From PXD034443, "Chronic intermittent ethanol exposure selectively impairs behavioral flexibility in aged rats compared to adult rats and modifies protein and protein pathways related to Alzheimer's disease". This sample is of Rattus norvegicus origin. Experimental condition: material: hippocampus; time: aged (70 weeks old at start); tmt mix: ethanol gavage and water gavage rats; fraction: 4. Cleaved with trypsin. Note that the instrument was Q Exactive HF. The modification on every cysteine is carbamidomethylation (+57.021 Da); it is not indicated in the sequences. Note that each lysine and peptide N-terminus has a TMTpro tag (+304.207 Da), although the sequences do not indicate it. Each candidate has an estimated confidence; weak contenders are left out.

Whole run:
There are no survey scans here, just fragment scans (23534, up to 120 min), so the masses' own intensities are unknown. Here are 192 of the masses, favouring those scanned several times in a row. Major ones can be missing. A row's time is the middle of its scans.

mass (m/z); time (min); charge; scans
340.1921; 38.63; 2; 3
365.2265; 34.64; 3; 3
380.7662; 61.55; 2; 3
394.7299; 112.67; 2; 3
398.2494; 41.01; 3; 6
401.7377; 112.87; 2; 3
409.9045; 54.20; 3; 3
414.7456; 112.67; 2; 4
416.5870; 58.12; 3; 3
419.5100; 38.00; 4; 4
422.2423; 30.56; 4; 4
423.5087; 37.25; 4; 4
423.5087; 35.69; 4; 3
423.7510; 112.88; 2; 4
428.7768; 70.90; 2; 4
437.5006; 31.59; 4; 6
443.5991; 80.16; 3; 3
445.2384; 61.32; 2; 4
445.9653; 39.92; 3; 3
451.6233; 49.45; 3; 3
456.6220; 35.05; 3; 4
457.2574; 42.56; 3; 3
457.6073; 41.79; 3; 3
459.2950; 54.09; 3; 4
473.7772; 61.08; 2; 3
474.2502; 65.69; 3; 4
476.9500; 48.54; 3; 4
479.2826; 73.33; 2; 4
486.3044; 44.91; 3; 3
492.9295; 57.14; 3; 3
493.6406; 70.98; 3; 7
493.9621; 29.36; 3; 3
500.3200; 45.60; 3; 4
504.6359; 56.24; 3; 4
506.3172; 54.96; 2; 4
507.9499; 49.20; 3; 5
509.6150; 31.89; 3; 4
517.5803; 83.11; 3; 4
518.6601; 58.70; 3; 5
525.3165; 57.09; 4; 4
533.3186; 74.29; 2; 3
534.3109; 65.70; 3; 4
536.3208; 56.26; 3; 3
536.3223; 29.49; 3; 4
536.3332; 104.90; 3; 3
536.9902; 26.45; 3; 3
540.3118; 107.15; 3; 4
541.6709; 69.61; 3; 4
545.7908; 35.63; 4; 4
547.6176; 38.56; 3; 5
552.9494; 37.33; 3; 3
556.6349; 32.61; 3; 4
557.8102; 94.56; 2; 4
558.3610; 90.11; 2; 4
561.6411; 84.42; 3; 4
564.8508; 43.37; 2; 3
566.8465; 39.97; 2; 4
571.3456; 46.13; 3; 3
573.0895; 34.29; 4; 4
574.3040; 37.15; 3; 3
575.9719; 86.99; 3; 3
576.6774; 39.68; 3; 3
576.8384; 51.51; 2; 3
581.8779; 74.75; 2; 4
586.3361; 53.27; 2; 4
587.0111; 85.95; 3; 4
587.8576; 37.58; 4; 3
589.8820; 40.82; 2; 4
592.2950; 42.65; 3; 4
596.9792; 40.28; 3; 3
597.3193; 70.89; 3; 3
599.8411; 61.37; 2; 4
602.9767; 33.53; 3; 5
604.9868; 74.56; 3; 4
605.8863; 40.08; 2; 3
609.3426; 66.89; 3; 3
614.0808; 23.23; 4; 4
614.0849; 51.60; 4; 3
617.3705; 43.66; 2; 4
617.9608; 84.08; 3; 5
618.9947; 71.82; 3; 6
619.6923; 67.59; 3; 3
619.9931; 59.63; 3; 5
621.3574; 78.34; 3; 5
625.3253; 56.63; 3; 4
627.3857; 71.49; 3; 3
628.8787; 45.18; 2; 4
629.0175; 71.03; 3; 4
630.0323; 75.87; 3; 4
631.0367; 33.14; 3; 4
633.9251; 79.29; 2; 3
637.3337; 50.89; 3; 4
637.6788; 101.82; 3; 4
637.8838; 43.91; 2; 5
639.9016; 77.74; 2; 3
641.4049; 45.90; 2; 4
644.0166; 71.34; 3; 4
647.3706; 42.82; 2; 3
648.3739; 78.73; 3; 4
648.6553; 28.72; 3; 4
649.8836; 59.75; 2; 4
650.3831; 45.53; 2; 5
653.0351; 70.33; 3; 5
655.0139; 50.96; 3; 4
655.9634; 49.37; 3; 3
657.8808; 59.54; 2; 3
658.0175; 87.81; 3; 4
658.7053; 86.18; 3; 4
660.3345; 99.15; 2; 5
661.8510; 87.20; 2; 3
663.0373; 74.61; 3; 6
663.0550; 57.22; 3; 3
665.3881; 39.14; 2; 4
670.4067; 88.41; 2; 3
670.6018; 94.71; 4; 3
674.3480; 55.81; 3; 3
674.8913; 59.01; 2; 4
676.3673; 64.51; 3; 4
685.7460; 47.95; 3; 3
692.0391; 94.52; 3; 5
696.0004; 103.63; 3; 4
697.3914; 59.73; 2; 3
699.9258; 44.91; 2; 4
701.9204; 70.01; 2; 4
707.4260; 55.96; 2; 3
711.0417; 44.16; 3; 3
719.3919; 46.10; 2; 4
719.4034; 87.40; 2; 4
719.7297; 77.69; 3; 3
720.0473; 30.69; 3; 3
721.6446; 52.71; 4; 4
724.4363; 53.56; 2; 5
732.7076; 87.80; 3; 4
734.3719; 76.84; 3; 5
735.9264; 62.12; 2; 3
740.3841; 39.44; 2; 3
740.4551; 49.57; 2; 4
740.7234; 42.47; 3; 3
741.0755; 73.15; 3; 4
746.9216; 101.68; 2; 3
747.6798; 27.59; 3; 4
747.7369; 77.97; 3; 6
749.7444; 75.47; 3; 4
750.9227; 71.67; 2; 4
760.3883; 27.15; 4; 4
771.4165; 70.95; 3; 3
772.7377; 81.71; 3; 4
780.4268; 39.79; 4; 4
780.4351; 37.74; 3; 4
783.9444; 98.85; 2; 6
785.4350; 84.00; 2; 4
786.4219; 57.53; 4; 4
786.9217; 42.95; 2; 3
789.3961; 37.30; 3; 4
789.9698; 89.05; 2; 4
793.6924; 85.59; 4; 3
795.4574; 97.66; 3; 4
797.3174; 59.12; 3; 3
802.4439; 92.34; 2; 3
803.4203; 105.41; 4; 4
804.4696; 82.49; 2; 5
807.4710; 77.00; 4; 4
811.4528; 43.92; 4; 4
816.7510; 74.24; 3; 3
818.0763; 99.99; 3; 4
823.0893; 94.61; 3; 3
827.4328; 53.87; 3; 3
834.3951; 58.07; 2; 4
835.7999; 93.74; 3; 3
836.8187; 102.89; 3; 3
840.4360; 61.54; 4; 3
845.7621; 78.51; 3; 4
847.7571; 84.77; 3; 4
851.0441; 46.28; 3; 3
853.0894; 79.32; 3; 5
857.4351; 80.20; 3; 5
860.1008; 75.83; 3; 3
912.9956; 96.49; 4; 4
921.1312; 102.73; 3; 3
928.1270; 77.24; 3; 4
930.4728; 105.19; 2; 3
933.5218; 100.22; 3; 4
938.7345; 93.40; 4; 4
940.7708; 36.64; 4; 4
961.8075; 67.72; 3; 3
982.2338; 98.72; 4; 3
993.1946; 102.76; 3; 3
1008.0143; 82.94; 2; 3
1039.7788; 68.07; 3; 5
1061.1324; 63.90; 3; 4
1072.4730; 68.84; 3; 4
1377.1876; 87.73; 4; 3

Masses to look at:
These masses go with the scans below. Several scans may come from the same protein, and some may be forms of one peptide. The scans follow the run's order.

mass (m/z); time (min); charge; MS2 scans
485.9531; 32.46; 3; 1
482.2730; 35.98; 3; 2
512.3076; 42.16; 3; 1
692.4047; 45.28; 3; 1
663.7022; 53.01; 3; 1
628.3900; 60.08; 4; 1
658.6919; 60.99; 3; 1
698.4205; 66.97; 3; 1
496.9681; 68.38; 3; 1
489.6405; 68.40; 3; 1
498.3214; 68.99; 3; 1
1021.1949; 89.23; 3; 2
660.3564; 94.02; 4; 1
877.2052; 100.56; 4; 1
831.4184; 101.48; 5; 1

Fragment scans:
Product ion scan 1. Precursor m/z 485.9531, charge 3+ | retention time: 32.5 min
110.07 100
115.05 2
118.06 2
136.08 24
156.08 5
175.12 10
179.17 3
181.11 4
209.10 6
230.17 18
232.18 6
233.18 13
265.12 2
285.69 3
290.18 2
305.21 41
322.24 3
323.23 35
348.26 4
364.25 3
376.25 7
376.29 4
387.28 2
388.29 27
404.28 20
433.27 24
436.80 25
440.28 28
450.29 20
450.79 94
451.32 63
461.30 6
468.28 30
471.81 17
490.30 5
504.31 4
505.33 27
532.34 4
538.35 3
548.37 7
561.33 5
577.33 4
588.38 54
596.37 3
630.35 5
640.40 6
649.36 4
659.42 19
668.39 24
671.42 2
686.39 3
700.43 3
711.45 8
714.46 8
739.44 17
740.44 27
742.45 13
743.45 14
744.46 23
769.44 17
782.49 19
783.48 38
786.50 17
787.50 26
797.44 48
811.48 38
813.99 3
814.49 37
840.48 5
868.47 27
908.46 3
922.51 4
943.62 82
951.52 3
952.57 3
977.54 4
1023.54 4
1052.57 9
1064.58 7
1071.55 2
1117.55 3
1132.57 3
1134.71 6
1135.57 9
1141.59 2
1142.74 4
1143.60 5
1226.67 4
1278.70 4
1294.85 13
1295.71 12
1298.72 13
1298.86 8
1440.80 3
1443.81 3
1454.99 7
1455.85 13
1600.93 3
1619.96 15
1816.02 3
Peptide: VTYEAHK (0.99)
Protein: Neurobeachin (Nbea, A0A8I6AP41)
Assignments:
| m/z | ion |
|---|---|
| 110.07 | imm(H) |
| 136.08 | imm(Y) |
| 305.21 | whole tag |
| 376.29 | a1+ |
| 404.28 | b1+ |
| 451.32 | y1+ |
| 505.33 | b2+ |
| 588.38 | y2+ |
| 640.40 | a3+ |
| 659.42 | y3+ |
| 668.39 | b3+ |
| 769.44 | a4+ |
| 797.44 | b4+ |
| 840.48 | a5+ |
| 868.47 | b5+ |
| 951.52 | y5+ |
| 1052.57 | y6+ |
| 1455.85 | precursor+ |

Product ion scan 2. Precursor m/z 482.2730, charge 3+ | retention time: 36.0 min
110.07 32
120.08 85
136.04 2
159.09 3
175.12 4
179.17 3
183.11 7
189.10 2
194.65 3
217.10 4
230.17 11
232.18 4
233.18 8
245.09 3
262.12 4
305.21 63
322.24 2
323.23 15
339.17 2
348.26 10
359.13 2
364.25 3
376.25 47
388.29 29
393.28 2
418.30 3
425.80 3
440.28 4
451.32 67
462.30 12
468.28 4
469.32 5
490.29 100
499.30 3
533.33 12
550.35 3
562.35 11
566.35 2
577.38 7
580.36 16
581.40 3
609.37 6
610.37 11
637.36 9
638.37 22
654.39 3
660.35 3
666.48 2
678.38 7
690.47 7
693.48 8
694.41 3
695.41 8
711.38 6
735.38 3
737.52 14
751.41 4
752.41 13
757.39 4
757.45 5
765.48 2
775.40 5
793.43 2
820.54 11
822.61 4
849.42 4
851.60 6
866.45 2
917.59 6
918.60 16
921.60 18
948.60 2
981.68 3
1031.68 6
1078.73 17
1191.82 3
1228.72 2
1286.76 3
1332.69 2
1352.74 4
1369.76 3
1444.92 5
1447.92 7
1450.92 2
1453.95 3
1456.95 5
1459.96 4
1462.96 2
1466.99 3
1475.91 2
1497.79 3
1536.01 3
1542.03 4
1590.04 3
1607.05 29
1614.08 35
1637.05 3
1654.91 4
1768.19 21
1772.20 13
Peptide: ANFNNEK (0.99)
Protein: acylphosphatase (Acyp1, A0A0G2K899)
Assignments:
| m/z | ion |
|---|---|
| 120.08 | imm(F) |
| 305.21 | whole tag |
| 348.26 | a1+ |
| 376.25 | b1+ |
| 451.32 | y1+ |
| 462.30 | a2+ |
| 490.29 | b2+ |
| 562.35 | y2-H2O+ |
| 580.36 | y2+ |
| 609.37 | a3+ |
| 637.36 | b3+ |
| 694.41 | y3+ |
| 751.41 | b4+ |

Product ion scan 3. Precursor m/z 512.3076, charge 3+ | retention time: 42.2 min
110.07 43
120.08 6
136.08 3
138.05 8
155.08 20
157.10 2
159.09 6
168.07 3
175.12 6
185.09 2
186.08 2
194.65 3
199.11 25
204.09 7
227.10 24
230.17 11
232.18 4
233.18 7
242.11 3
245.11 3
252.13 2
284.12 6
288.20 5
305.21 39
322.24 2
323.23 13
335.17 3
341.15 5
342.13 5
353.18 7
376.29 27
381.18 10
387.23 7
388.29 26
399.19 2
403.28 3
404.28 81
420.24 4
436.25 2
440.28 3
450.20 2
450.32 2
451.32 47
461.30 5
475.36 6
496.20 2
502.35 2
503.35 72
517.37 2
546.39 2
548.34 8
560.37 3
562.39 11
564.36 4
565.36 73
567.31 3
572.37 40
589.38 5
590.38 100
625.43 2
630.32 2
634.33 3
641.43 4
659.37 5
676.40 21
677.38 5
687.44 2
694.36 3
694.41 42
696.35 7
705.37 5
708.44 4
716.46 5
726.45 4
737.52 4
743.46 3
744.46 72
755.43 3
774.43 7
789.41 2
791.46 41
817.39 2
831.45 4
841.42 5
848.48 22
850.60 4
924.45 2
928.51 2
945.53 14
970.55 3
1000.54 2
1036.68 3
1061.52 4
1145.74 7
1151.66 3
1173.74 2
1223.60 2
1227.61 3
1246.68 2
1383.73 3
Peptide: VVSPGPENK (0.99)
Protein: Shisa family member 6 (Shisa6, A0A8I6AEE6)
Assignments:
| m/z | ion |
|---|---|
| 155.08 | internal PG |
| 157.10 | internal SP-CO |
| 185.09 | internal SP |
| 199.11 | internal PE-CO |
| 227.10 | internal PE |
| 242.11 | internal SPG |
| 252.13 | internal PGP |
| 284.12 | internal GPE |
| 305.21 | whole tag |
| 341.15 | internal PEN |
| 376.29 | a1+ |
| 381.18 | internal PGPE |
| 387.23 | y4-H2O++ |
| 404.28 | b1+ |
| 451.32 | y1+ |
| 475.36 | a2+ |
| 503.35 | b2+ |
| 548.34 | y2-NH3+ |
| 562.39 | a3+ |
| 565.36 | y2+ |
| 572.37 | b3-H2O+ |
| 590.38 | b3+ |
| 676.40 | y3-H2O+ |
| 677.38 | y3-NH3+ |
| 687.44 | b4+ |
| 694.41 | y3+ |
| 716.46 | a5+ |
| 726.45 | b5-H2O+ |
| 744.46 | b5+ |
| 774.43 | y4-NH3+ |
| 791.46 | y4+ |
| 831.45 | y5-NH3+ |
| 848.48 | y5+ |
| 928.51 | y6-NH3+ |
| 945.53 | y6+ |
| 970.55 | b7+ |

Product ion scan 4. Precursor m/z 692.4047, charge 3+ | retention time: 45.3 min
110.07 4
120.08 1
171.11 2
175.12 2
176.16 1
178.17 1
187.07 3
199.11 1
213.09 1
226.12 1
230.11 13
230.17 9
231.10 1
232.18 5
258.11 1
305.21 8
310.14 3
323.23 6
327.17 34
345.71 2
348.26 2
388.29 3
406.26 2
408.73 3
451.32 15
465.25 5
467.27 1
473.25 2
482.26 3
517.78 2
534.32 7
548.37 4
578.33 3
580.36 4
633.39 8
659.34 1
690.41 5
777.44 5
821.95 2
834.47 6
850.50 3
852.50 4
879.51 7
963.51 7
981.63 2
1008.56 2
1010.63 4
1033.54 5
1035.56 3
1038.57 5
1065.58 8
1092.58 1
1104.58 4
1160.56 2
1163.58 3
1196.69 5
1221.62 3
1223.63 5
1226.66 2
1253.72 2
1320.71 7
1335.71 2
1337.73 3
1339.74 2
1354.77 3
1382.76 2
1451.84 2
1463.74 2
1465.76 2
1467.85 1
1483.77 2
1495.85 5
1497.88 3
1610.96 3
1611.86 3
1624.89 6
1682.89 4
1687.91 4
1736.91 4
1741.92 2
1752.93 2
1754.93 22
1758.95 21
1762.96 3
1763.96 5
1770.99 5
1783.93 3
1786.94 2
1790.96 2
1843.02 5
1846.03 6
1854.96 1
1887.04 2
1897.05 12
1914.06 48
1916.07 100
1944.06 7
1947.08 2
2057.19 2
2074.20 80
Peptide: CLKGEGEIEK (0.90)
Protein: Early endosome antigen 1 (Eea1, A0A8I6AIN6)
Assignments:
| m/z | ion |
|---|---|
| 305.21 | whole tag |
| 451.32 | y1+ |
| 465.25 | b1+ |
| 578.33 | b2+ |
| 580.36 | y2+ |
| 879.51 | y5+ |
| 1008.56 | y6+ |
| 1010.63 | b3+ |
| 1065.58 | y7+ |
| 1196.69 | b5+ |
| 1253.72 | b6+ |
| 1354.77 | a7+ |
| 1382.76 | b7+ |
| 1467.85 | a8+ |
| 1495.85 | b8+ |
| 1497.88 | y8+ |
| 1610.96 | y9+ |
| 1624.89 | b9+ |

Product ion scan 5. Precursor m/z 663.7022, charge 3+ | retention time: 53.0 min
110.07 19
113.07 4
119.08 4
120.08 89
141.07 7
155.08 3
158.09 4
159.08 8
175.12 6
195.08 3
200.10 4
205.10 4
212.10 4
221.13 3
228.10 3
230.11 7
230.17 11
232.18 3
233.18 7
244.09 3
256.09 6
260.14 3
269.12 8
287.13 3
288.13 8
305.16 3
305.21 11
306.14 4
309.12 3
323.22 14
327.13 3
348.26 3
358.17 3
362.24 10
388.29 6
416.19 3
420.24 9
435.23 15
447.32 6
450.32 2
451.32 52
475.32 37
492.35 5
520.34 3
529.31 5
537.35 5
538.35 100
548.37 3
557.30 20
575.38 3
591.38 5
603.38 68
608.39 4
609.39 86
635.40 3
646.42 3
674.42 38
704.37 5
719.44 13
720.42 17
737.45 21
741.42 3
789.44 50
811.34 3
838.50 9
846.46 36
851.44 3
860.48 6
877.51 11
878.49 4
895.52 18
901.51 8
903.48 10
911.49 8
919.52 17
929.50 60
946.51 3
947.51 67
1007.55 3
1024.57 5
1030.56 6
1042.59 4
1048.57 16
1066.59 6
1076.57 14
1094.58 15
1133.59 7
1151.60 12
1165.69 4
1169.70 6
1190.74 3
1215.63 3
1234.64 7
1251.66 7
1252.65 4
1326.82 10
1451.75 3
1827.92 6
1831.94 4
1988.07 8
Peptide: GIQADGTFGTQASK (0.99)
Protein: Tubulin alpha-8 chain (Tuba8, Q6AY56)
Assignments:
| m/z | ion |
|---|---|
| 120.08 | imm(F) |
| 141.07 | internal GT-H2O |
| 159.08 | internal GT |
| 200.10 | internal QA |
| 205.10 | internal FG |
| 212.10 | internal TQ-H2O |
| 230.11 | internal TQ |
| 244.09 | internal ADG |
| 269.12 | internal GTQ-H2O |
| 287.13 | internal GTQ |
| 288.13 | internal GTF-H2O |
| 305.21 | whole tag |
| 306.14 | internal GTF |
| 358.17 | internal GTQA |
| 362.24 | b1+ |
| 447.32 | a2+ |
| 451.32 | y1+ |
| 475.32 | b2+ |
| 520.34 | y2-H2O+ |
| 538.35 | y2+ |
| 575.38 | a3+ |
| 591.38 | y3-H2O+ |
| 603.38 | b3+ |
| 609.39 | y3+ |
| 646.42 | a4+ |
| 674.42 | b4+ |
| 719.44 | y4-H2O+ |
| 720.42 | y4-NH3+ |
| 737.45 | y4+ |
| 789.44 | b5+ |
| 838.50 | y5+ |
| 846.46 | b6+ |
| 877.51 | y6-H2O+ |
| 878.49 | y6-NH3+ |
| 895.52 | y6+ |
| 919.52 | a7+ |
| 929.50 | b7-H2O+ |
| 947.51 | b7+ |
| 1024.57 | y7-H2O+ |
| 1042.59 | y7+ |
| 1066.59 | a8+ |
| 1076.57 | b8-H2O+ |
| 1094.58 | b8+ |
| 1133.59 | b9-H2O+ |
| 1151.60 | b9+ |
| 1234.64 | b10-H2O+ |
| 1252.65 | b10+ |
| 1451.75 | b12+ |

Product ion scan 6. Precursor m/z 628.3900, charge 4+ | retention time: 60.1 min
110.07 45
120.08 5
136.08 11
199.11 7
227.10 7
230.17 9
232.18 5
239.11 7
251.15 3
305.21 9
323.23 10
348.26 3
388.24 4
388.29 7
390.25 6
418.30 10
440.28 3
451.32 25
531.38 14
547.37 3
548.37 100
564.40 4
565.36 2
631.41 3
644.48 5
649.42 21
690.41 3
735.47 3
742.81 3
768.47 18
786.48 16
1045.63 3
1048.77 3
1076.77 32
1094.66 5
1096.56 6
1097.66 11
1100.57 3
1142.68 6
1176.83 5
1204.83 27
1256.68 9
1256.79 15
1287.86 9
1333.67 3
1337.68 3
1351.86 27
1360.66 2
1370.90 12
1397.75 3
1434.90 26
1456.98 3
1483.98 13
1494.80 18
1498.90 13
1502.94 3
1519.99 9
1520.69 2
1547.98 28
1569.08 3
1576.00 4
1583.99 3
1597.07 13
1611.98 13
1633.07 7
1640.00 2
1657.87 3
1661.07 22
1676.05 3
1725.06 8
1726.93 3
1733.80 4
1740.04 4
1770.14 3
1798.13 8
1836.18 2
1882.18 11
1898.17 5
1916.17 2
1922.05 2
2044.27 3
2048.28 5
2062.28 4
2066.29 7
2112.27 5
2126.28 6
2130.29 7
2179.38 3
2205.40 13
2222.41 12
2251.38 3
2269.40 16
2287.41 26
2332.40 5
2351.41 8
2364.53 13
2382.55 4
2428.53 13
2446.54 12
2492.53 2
Peptide: LIIKQM[+15.9949]M[+15.9949]LIHTPK (0.99)
Protein: ATP synthase F(0) complex subunit a (Mt-atp6, P05504)
Assignments:
| m/z | ion |
|---|---|
| 110.07 | imm(H) |
| 305.21 | whole tag |
| 418.30 | b1+ |
| 451.32 | y1+ |
| 531.38 | b2+ |
| 548.37 | y2+ |
| 631.41 | y3-H2O+ |
| 649.42 | y3+ |
| 768.47 | y4-H2O+ |
| 786.48 | y4+ |
| 1048.77 | a4+ |
| 1076.77 | b4+ |
| 1176.83 | a5+ |
| 1204.83 | b5+ |
| 1287.86 | b6-CH4SO+ |
| 1351.86 | b6+ |
| 1434.90 | b7-CH4SO+ |
| 1498.90 | b7+ |
| 1547.98 | b8-CH4SO+ |
| 1583.99 | a8+ |
| 1611.98 | b8+ |
| 1661.07 | b9-CH4SO+ |
| 1725.06 | b9+ |
| 1798.13 | b10-CH4SO+ |
| 1916.17 | y11-CH4SO+ |

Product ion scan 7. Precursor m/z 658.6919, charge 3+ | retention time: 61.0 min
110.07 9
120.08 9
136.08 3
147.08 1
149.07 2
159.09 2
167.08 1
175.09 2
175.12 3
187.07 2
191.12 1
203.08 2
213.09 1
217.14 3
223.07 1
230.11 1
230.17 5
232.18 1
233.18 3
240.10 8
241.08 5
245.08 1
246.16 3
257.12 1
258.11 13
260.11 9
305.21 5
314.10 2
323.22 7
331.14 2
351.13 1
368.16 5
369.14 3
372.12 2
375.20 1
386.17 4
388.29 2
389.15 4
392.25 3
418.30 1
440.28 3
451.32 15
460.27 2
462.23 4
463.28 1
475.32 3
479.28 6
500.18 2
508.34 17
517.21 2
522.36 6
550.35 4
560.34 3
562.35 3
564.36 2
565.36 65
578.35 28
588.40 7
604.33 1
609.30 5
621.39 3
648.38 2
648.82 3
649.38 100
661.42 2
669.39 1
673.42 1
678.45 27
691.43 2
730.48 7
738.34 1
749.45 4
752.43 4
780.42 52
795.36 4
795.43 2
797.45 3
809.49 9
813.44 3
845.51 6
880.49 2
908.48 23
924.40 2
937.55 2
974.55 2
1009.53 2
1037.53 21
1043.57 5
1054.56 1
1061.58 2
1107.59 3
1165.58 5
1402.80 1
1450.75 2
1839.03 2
Peptide: SSVAMQEQMLGGK (0.99)
Protein: Neurobeachin (Nbea, A0A8I6AP41)
Assignments:
| m/z | ion |
|---|---|
| 175.09 | internal AM-CO |
| 203.08 | internal AM |
| 230.11 | internal QE-CO |
| 240.10 | internal QE-H2O |
| 258.11 | internal QE |
| 260.11 | internal MQ |
| 305.21 | whole tag |
| 331.14 | internal AMQ |
| 368.16 | internal QEQ-H2O |
| 386.17 | internal QEQ |
| 389.15 | internal MQE |
| 392.25 | b1+ |
| 451.32 | y1+ |
| 479.28 | b2+ |
| 508.34 | y2+ |
| 517.21 | internal MQEQ |
| 550.35 | a3+ |
| 560.34 | b3-H2O+ |
| 565.36 | y3+ |
| 578.35 | b3+ |
| 621.39 | a4+ |
| 649.38 | b4+ |
| 661.42 | y4-NH3+ |
| 678.45 | y4+ |
| 752.43 | a5+ |
| 780.42 | b5+ |
| 809.49 | y5+ |
| 880.49 | a6+ |
| 908.48 | b6+ |
| 937.55 | y6+ |
| 1009.53 | a7+ |
| 1037.53 | b7+ |
| 1165.58 | b8+ |

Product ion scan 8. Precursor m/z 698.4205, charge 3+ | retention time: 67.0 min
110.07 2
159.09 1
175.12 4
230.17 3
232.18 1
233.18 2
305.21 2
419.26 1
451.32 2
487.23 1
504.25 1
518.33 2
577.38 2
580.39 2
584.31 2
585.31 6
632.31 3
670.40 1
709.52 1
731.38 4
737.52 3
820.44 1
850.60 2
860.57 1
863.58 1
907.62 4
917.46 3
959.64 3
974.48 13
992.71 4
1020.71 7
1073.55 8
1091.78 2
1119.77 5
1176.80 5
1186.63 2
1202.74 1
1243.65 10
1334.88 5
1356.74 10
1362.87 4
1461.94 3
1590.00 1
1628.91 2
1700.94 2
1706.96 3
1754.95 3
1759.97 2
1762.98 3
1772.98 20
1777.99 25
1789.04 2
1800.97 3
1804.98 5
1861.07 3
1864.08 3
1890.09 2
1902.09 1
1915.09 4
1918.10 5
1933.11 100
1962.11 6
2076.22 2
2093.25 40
Peptide: KLGLVGWVQNTNR (0.99)
Protein: acylphosphatase (Acyp1, A0A0G2K899)
Assignments:
| m/z | ion |
|---|---|
| 159.09 | imm(W) |
| 175.12 | y1+ |
| 305.21 | whole tag |
| 487.23 | y4-NH3+ |
| 504.25 | y4+ |
| 580.39 | b6-NH3++ |
| 585.31 | y10-NH3++ |
| 632.31 | y5+ |
| 709.52 | a1+ |
| 731.38 | y6+ |
| 737.52 | b1+ |
| 850.60 | b2+ |
| 907.62 | b3+ |
| 917.46 | y7+ |
| 974.48 | y8+ |
| 992.71 | a4+ |
| 1020.71 | b4+ |
| 1073.55 | y9+ |
| 1091.78 | a5+ |
| 1119.77 | b5+ |
| 1176.80 | b6+ |
| 1186.63 | y10+ |
| 1243.65 | y11+ |
| 1334.88 | a7+ |
| 1356.74 | y12+ |
| 1362.87 | b7+ |
| 1461.94 | b8+ |
| 1590.00 | b9+ |
| 2093.25 | precursor+ |

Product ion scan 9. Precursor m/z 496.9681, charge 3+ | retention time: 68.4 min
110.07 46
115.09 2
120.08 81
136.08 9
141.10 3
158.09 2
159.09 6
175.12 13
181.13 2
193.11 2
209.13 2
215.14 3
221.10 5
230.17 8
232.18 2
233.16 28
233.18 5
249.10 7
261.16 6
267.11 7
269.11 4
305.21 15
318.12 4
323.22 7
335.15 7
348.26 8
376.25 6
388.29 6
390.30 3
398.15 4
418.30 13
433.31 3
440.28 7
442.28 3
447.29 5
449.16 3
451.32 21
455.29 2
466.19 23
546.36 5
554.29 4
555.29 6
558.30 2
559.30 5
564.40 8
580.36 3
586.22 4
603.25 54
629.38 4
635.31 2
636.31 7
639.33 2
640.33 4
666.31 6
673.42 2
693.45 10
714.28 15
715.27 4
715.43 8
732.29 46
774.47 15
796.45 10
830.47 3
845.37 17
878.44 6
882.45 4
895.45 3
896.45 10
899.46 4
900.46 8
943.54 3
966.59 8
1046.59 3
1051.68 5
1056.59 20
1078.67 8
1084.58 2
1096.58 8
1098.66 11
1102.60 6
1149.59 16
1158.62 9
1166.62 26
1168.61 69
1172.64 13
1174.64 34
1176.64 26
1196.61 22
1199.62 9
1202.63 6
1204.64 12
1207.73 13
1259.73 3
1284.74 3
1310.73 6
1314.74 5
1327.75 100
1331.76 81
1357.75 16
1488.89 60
Peptide: AAVLDLEK and a sodium ion in place of a proton (+21.982 Da), position not fixed by the fragments (0.40)
Protein: Early endosome antigen 1 (Eea1, A0A8I6AIN6), if the peptide is right
Assignments:
| m/z | ion |
|---|---|
| 305.21 | whole tag |
| 348.26 | a1+ |
| 376.25 | b1+ |
| 433.31 | y1-H2O+ |
| 447.29 | b2+ |
| 451.32 | y1+ |
| 546.36 | b3+ |
| 580.36 | y2+ |
| 693.45 | y3+ |
| 796.45 | b5+ |
| 943.54 | y5+ |
| 1488.89 | precursor+ |

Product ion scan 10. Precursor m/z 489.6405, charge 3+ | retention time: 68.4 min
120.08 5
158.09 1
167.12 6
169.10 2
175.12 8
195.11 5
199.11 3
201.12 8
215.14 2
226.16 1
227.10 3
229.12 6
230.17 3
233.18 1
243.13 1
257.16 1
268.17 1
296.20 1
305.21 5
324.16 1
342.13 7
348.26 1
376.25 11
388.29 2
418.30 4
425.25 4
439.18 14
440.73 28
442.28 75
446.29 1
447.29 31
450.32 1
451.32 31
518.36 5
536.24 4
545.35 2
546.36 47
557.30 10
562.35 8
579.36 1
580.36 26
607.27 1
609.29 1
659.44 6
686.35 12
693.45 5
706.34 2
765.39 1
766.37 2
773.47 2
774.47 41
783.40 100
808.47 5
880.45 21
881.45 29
Peptide: AAVLDLEK (0.99)
Protein: Early endosome antigen 1 (Eea1, A0A8I6AIN6)
Assignments:
| m/z | ion |
|---|---|
| 226.16 | y1++ |
| 305.21 | whole tag |
| 348.26 | a1+ |
| 376.25 | b1+ |
| 447.29 | b2+ |
| 451.32 | y1+ |
| 518.36 | a3+ |
| 546.36 | b3+ |
| 562.35 | y2-H2O+ |
| 580.36 | y2+ |
| 659.44 | b4+ |
| 693.45 | y3+ |
| 774.47 | b5+ |
| 808.47 | y4+ |

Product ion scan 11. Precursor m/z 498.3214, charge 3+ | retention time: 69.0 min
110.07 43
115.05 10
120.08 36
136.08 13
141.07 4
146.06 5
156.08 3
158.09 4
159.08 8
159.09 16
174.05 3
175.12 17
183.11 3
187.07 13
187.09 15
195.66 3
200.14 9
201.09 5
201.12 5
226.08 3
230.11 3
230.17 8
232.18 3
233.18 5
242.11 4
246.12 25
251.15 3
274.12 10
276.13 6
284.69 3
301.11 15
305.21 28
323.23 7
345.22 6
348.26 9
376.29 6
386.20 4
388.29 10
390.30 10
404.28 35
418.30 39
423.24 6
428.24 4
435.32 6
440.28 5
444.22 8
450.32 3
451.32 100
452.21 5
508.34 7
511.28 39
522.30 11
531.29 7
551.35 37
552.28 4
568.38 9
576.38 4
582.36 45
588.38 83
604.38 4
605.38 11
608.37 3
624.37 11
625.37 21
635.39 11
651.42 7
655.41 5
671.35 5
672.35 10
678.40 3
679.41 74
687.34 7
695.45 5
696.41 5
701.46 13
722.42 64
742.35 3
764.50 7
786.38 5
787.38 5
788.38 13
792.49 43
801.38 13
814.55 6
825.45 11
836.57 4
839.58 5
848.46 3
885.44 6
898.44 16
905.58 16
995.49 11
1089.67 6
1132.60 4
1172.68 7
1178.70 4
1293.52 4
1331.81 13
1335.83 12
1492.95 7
Peptide: VFQLIHK (0.80) / VFQLLHK (0.15)
Mass alone cannot separate the I and L versions.
Protein: FYVE, RhoGEF and PH domain containing 6 (Fgd6, A0A0G2K7L6)
Assignments for the leading candidate:
| m/z | ion |
|---|---|
| 110.07 | imm(H) |
| 120.08 | imm(F) |
| 305.21 | whole tag |
| 376.29 | a1+ |
| 404.28 | b1+ |
| 451.32 | y1+ |
| 551.35 | b2+ |
| 588.38 | y2+ |
| 651.42 | a3+ |
| 679.41 | b3+ |
| 701.46 | y3+ |
| 764.50 | a4+ |
| 792.49 | b4+ |
| 814.55 | y4+ |
| 905.58 | b5+ |
| 1089.67 | y6+ |
| 1492.95 | precursor+ |

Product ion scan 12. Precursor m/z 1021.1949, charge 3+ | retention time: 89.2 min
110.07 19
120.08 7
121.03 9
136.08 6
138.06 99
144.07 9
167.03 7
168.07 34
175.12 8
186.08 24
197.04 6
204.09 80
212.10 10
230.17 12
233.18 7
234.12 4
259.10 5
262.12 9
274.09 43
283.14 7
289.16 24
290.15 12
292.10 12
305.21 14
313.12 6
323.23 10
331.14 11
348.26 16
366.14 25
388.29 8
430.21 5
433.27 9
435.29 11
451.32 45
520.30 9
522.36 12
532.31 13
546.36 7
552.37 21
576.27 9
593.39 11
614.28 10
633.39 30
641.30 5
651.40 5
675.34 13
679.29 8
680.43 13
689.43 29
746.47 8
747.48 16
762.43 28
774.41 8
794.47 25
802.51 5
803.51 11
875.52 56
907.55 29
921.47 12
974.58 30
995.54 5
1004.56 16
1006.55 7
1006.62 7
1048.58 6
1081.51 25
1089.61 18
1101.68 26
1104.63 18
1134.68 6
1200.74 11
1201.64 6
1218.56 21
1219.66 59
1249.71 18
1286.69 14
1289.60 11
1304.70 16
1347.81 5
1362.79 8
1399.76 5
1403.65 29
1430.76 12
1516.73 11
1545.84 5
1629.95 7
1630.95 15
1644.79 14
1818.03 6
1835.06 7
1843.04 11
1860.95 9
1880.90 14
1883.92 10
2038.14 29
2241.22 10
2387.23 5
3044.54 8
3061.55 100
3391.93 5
Peptide: QITDLVDQSIQINAHCFVVTADNR (0.99)
Protein: Neurobeachin (Nbea, A0A8I6AP41)
Assignments:
| m/z | ion |
|---|---|
| 110.07 | imm(H) |
| 120.08 | imm(F) |
| 175.12 | y1+ |
| 289.16 | y2+ |
| 305.21 | whole tag |
| 433.27 | b1+ |
| 546.36 | b2+ |
| 576.27 | y5+ |
| 675.34 | y6+ |
| 762.43 | b4+ |
| 774.41 | y7+ |
| 875.52 | b5+ |
| 921.47 | y8+ |
| 974.58 | b6+ |
| 1081.51 | y9+ |
| 1089.61 | b7+ |
| 1218.56 | y10+ |
| 1286.69 | b9-H2O+ |
| 1289.60 | y11+ |
| 1304.70 | b9+ |
| 1399.76 | b10-H2O+ |
| 1403.65 | y12+ |
| 1516.73 | y13+ |
| 1545.84 | b11+ |
| 1644.79 | y14+ |
| 2387.23 | b18+ |
| 3061.55 | precursor+ |

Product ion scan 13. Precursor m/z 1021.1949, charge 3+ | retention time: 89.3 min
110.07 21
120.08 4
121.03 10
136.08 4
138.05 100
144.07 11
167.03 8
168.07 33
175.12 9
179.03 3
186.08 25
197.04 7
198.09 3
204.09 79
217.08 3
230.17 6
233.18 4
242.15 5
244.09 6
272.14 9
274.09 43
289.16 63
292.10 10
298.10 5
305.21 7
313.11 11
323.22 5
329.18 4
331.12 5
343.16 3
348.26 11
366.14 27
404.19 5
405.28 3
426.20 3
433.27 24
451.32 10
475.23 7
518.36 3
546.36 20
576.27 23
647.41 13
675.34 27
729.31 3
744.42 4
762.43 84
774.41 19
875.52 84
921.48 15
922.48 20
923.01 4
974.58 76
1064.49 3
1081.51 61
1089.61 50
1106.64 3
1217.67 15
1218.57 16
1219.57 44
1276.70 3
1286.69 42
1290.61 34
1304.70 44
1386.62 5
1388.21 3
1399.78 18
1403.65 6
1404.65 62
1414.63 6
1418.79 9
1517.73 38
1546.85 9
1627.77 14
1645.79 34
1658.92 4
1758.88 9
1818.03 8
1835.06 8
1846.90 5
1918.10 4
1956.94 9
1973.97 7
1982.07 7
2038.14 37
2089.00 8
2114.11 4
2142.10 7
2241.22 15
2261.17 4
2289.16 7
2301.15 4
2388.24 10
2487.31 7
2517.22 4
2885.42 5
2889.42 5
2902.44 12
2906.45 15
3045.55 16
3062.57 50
The same precursor as scan 12 and at about the same time. The peaks in common include that scan's y2+, y5+, y6+, y7+, y8+, y9+, y10+ and y12+.
Peptide: QITDLVDQSIQINAHCFVVTADNR (0.99)
Protein: Neurobeachin (Nbea, A0A8I6AP41)
Assignments:
| m/z | ion |
|---|---|
| 110.07 | imm(H) |
| 120.08 | imm(F) |
| 175.12 | y1+ |
| 217.08 | internal TD |
| 242.15 | internal IQ |
| 244.09 | internal DQ |
| 272.14 | y2-NH3+ |
| 289.16 | y2+ |
| 298.10 | internal HC |
| 305.21 | whole tag |
| 313.11 | internal DQS-H2O |
| 329.18 | internal QSI |
| 331.12 | internal DQS |
| 343.16 | internal VDQ |
| 404.19 | y3+ |
| 405.28 | a1+ |
| 433.27 | b1+ |
| 475.23 | y4+ |
| 518.36 | a2+ |
| 546.36 | b2+ |
| 576.27 | y5+ |
| 647.41 | b3+ |
| 675.34 | y6+ |
| 744.42 | b4-H2O+ |
| 762.43 | b4+ |
| 774.41 | y7+ |
| 875.52 | b5+ |
| 921.48 | y8+ |
| 974.58 | b6+ |
| 1064.49 | y9-NH3+ |
| 1081.51 | y9+ |
| 1089.61 | b7+ |
| 1217.67 | b8+ |
| 1218.57 | y10+ |
| 1276.70 | a9+ |
| 1286.69 | b9-H2O+ |
| 1304.70 | b9+ |
| 1386.62 | y12-NH3+ |
| 1399.78 | b10-H2O+ |
| 1403.65 | y12+ |
| 1627.77 | y14-NH3+ |
| 1658.92 | b12+ |

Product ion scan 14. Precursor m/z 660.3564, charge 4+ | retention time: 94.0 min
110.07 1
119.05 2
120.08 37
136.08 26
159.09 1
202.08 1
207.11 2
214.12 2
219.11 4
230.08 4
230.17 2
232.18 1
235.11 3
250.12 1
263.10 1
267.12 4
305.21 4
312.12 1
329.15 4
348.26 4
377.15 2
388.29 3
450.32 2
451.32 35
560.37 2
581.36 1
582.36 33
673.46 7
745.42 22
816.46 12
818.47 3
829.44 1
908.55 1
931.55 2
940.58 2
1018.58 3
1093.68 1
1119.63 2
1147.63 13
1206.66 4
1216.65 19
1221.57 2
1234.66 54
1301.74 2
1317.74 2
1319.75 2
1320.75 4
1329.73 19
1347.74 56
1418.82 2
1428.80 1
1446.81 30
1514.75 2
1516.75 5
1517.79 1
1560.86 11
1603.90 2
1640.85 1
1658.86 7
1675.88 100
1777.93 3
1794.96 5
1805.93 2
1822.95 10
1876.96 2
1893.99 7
Peptide: RLEDLSESIVNDFAYMK (0.99)
Protein: Transmembrane emp24 domain-containing protein 10 (Tmed10, Q63584)
Assignments:
| m/z | ion |
|---|---|
| 120.08 | imm(F) |
| 136.08 | imm(Y) |
| 202.08 | internal ND-CO |
| 207.11 | internal AY-CO |
| 214.12 | internal VN |
| 219.11 | internal FA |
| 230.08 | internal ND |
| 235.11 | internal AY |
| 263.10 | internal DF |
| 305.21 | whole tag |
| 329.15 | internal VND |
| 377.15 | internal NDF |
| 451.32 | y1+ |
| 582.36 | y2+ |
| 745.42 | y3+ |
| 816.46 | y4+ |
| 818.47 | b4+ |
| 829.44 | b12-H2O++ |
| 931.55 | b5+ |
| 1018.58 | b6+ |
| 1119.63 | a7+ |
| 1147.63 | b7+ |
| 1206.66 | a8+ |
| 1216.65 | b8-H2O+ |
| 1234.66 | b8+ |
| 1319.75 | a9+ |
| 1329.73 | b9-H2O+ |
| 1347.74 | b9+ |
| 1418.82 | a10+ |
| 1428.80 | b10-H2O+ |
| 1446.81 | b10+ |
| 1560.86 | b11+ |
| 1658.86 | b12-NH3+ |
| 1675.88 | b12+ |
| 1794.96 | a13+ |
| 1805.93 | b13-NH3+ |
| 1822.95 | b13+ |
| 1876.96 | b14-NH3+ |
| 1893.99 | b14+ |

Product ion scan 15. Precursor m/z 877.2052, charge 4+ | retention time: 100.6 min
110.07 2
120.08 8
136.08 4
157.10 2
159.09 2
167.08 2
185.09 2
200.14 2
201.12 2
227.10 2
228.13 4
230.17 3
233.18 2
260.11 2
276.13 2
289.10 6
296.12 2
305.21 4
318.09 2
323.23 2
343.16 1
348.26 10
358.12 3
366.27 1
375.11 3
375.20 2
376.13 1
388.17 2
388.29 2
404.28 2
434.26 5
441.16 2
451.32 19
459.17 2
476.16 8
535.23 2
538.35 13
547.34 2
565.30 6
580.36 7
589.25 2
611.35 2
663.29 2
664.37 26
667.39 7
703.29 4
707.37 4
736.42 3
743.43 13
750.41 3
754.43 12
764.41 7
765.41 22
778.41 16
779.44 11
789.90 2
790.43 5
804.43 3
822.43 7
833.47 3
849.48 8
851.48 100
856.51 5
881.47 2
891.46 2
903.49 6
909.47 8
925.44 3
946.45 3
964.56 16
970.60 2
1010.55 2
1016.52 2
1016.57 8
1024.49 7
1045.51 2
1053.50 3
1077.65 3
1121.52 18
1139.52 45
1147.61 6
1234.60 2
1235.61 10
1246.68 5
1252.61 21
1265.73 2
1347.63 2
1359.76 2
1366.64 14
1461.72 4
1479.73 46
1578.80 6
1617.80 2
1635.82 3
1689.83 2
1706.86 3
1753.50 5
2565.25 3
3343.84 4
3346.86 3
Peptide: EMVTGSDDLNLVGAFVCQSTIIPSESK (0.99)
Protein: Similar to RIKEN cDNA 9330182L06 (Predicted), isoform CRA_a (Elapor2, A6K224)
Assignments:
| m/z | ion |
|---|---|
| 120.08 | imm(F) |
| 157.10 | internal VG |
| 167.08 | internal PS-H2O |
| 185.09 | internal PS |
| 200.14 | internal LN-CO |
| 201.12 | internal VT |
| 228.13 | internal LN |
| 260.11 | internal VC |
| 276.13 | internal GAF |
| 289.10 | internal CQ |
| 305.21 | whole tag |
| 318.09 | internal SDD |
| 343.16 | internal DLN |
| 358.12 | internal CQS-H2O |
| 375.11 | internal GSDD |
| 375.20 | internal VGAF |
| 376.13 | internal CQS |
| 388.17 | internal VCQ |
| 434.26 | b1+ |
| 451.32 | y1+ |
| 535.23 | internal FVCQ |
| 538.35 | y2+ |
| 565.30 | b2+ |
| 664.37 | b3+ |
| 667.39 | y3+ |
| 736.42 | y4-H2O+ |
| 754.43 | y4+ |
| 765.41 | b4+ |
| 804.43 | b5-H2O+ |
| 822.43 | b5+ |
| 833.47 | y5-H2O+ |
| 851.48 | y5+ |
| 881.47 | a6+ |
| 891.46 | b6-H2O+ |
| 909.47 | b6+ |
| 964.56 | y6+ |
| 1024.49 | b7+ |
| 1077.65 | y7+ |
| 1121.52 | b8-H2O+ |
| 1139.52 | b8+ |
| 1234.60 | b9-H2O+ |
| 1252.61 | b9+ |
| 1265.73 | y9+ |
| 1366.64 | b10+ |
| 1461.72 | b11-H2O+ |
| 1479.73 | b11+ |
| 1578.80 | b12+ |
| 1617.80 | b13-H2O+ |
| 1635.82 | b13+ |
| 1689.83 | b14-NH3+ |
| 1706.86 | b14+ |

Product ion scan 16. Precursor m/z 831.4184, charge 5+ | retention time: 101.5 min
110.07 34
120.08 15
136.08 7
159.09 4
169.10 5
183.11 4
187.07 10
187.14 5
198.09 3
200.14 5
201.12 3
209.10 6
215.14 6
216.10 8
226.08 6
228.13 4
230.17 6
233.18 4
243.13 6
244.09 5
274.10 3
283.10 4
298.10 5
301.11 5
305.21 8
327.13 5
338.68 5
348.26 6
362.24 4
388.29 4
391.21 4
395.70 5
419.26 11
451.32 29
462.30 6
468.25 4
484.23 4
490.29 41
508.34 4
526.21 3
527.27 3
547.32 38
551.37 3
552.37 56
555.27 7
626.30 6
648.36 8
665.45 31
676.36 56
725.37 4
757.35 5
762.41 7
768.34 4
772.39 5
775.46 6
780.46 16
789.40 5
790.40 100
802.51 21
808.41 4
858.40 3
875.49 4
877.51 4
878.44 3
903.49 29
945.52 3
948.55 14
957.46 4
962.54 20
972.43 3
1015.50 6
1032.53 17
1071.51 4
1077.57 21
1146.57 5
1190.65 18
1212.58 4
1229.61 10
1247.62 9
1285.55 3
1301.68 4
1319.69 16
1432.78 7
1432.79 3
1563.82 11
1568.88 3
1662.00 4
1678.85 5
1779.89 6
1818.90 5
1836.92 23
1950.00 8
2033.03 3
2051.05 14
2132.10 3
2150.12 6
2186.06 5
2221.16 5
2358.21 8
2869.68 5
Peptide: GGAGENLENTMAAFQHAVTIGTDMLELDCHITK (0.99)
Protein: Lysophospholipase D GDPD1 (Gdpd1, Q0VGK4)
Assignments:
| m/z | ion |
|---|---|
| 110.07 | imm(H) |
| 120.08 | imm(F) |
| 183.11 | internal VT-H2O |
| 187.07 | internal GE |
| 187.14 | internal TI-CO |
| 198.09 | internal NT-H2O |
| 200.14 | internal NL-CO |
| 201.12 | internal VT |
| 209.10 | internal HA |
| 215.14 | internal TI |
| 216.10 | internal NT |
| 226.08 | internal EN-H2O |
| 228.13 | internal NL |
| 243.13 | internal LE |
| 244.09 | internal EN |
| 274.10 | internal GTD |
| 283.10 | internal GEN-H2O |
| 298.10 | internal CH |
| 301.11 | internal GEN |
| 305.21 | whole tag |
| 362.24 | b1+ |
| 419.26 | b2+ |
| 451.32 | y1+ |
| 462.30 | a3+ |
| 484.23 | internal AFQH |
| 490.29 | b3+ |
| 526.21 | internal LDCH |
| 547.32 | b4+ |
| 552.37 | y2+ |
| 648.36 | a5+ |
| 665.45 | y3+ |
| 676.36 | b5+ |
| 762.41 | a6+ |
| 772.39 | b6-H2O+ |
| 790.40 | b6+ |
| 802.51 | y4+ |
| 875.49 | a7+ |
| 903.49 | b7+ |
| 945.52 | y5-NH3+ |
| 962.54 | y5+ |
| 1015.50 | b8-NH3+ |
| 1032.53 | b8+ |
| 1077.57 | y6+ |
| 1146.57 | b9+ |
| 1190.65 | y7+ |
| 1229.61 | b10-H2O+ |
| 1247.62 | b10+ |
| 1301.68 | y8-H2O+ |
| 1319.69 | y8+ |
| 1432.78 | y9+ |
| 1563.82 | y10+ |
| 1678.85 | y11+ |
| 1779.89 | y12+ |
| 1818.90 | y13-H2O+ |
| 1836.92 | y13+ |
| 1950.00 | y14+ |
| 2033.03 | y15-H2O+ |
| 2051.05 | y15+ |
| 2132.10 | y16-H2O+ |
| 2150.12 | y16+ |
| 2186.06 | b19-H2O+ |
| 2221.16 | y17+ |
| 2358.21 | y18+ |

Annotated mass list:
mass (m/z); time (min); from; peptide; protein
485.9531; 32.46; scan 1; VTYEAHK; Nbea
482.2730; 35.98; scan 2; ANFNNEK; Acyp1
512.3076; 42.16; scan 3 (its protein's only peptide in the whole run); VVSPGPENK; Shisa6 (rests on one peptide)
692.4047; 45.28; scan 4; CLKGEGEIEK; Eea1
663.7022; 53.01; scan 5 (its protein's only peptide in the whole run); GIQADGTFGTQASK; Tuba8 (rests on one peptide)
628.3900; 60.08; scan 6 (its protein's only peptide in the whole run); LIIKQM[+15.9949]M[+15.9949]LIHTPK; Mt-atp6 (rests on one peptide)
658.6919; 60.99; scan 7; SSVAMQEQMLGGK; Nbea
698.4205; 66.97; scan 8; KLGLVGWVQNTNR; Acyp1
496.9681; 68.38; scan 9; AAVLDLEK, carrying a sodium ion in place of a proton (+21.982 Da) at an undetermined site (only a guess); Eea1, if the peptide is right
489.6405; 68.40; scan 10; AAVLDLEK; Eea1
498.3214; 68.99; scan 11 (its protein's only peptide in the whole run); VFQLIHK (I or L uncertain); Fgd6 (rests on one peptide)
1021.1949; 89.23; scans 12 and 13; QITDLVDQSIQINAHCFVVTADNR; Nbea
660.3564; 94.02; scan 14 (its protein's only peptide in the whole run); RLEDLSESIVNDFAYMK; Tmed10 (rests on one peptide)
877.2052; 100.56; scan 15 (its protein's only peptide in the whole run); EMVTGSDDLNLVGAFVCQSTIIPSESK; Elapor2 (rests on one peptide)
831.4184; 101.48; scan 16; GGAGENLENTMAAFQHAVTIGTDMLELDCHITK; Gdpd1

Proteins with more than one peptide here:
- Scans 1, 7, 12 and 13: 3 peptides of Neurobeachin (Nbea, A0A8I6AP41). These scans cover residues 529-541, 941-947 and 2677-2700 of its 2956 residues.
- Scans 2 and 8: 2 peptides of acylphosphatase (Acyp1, A0A0G2K899). These scans cover residues 148-160 and 194-200 of its 214 residues.
- Scans 4 and 10: 2 peptides of Early endosome antigen 1 (Eea1, A0A8I6AIN6). These scans cover residues 1032-1039 and 1446-1455 of its 1558 residues. Scan 9 may belong here too.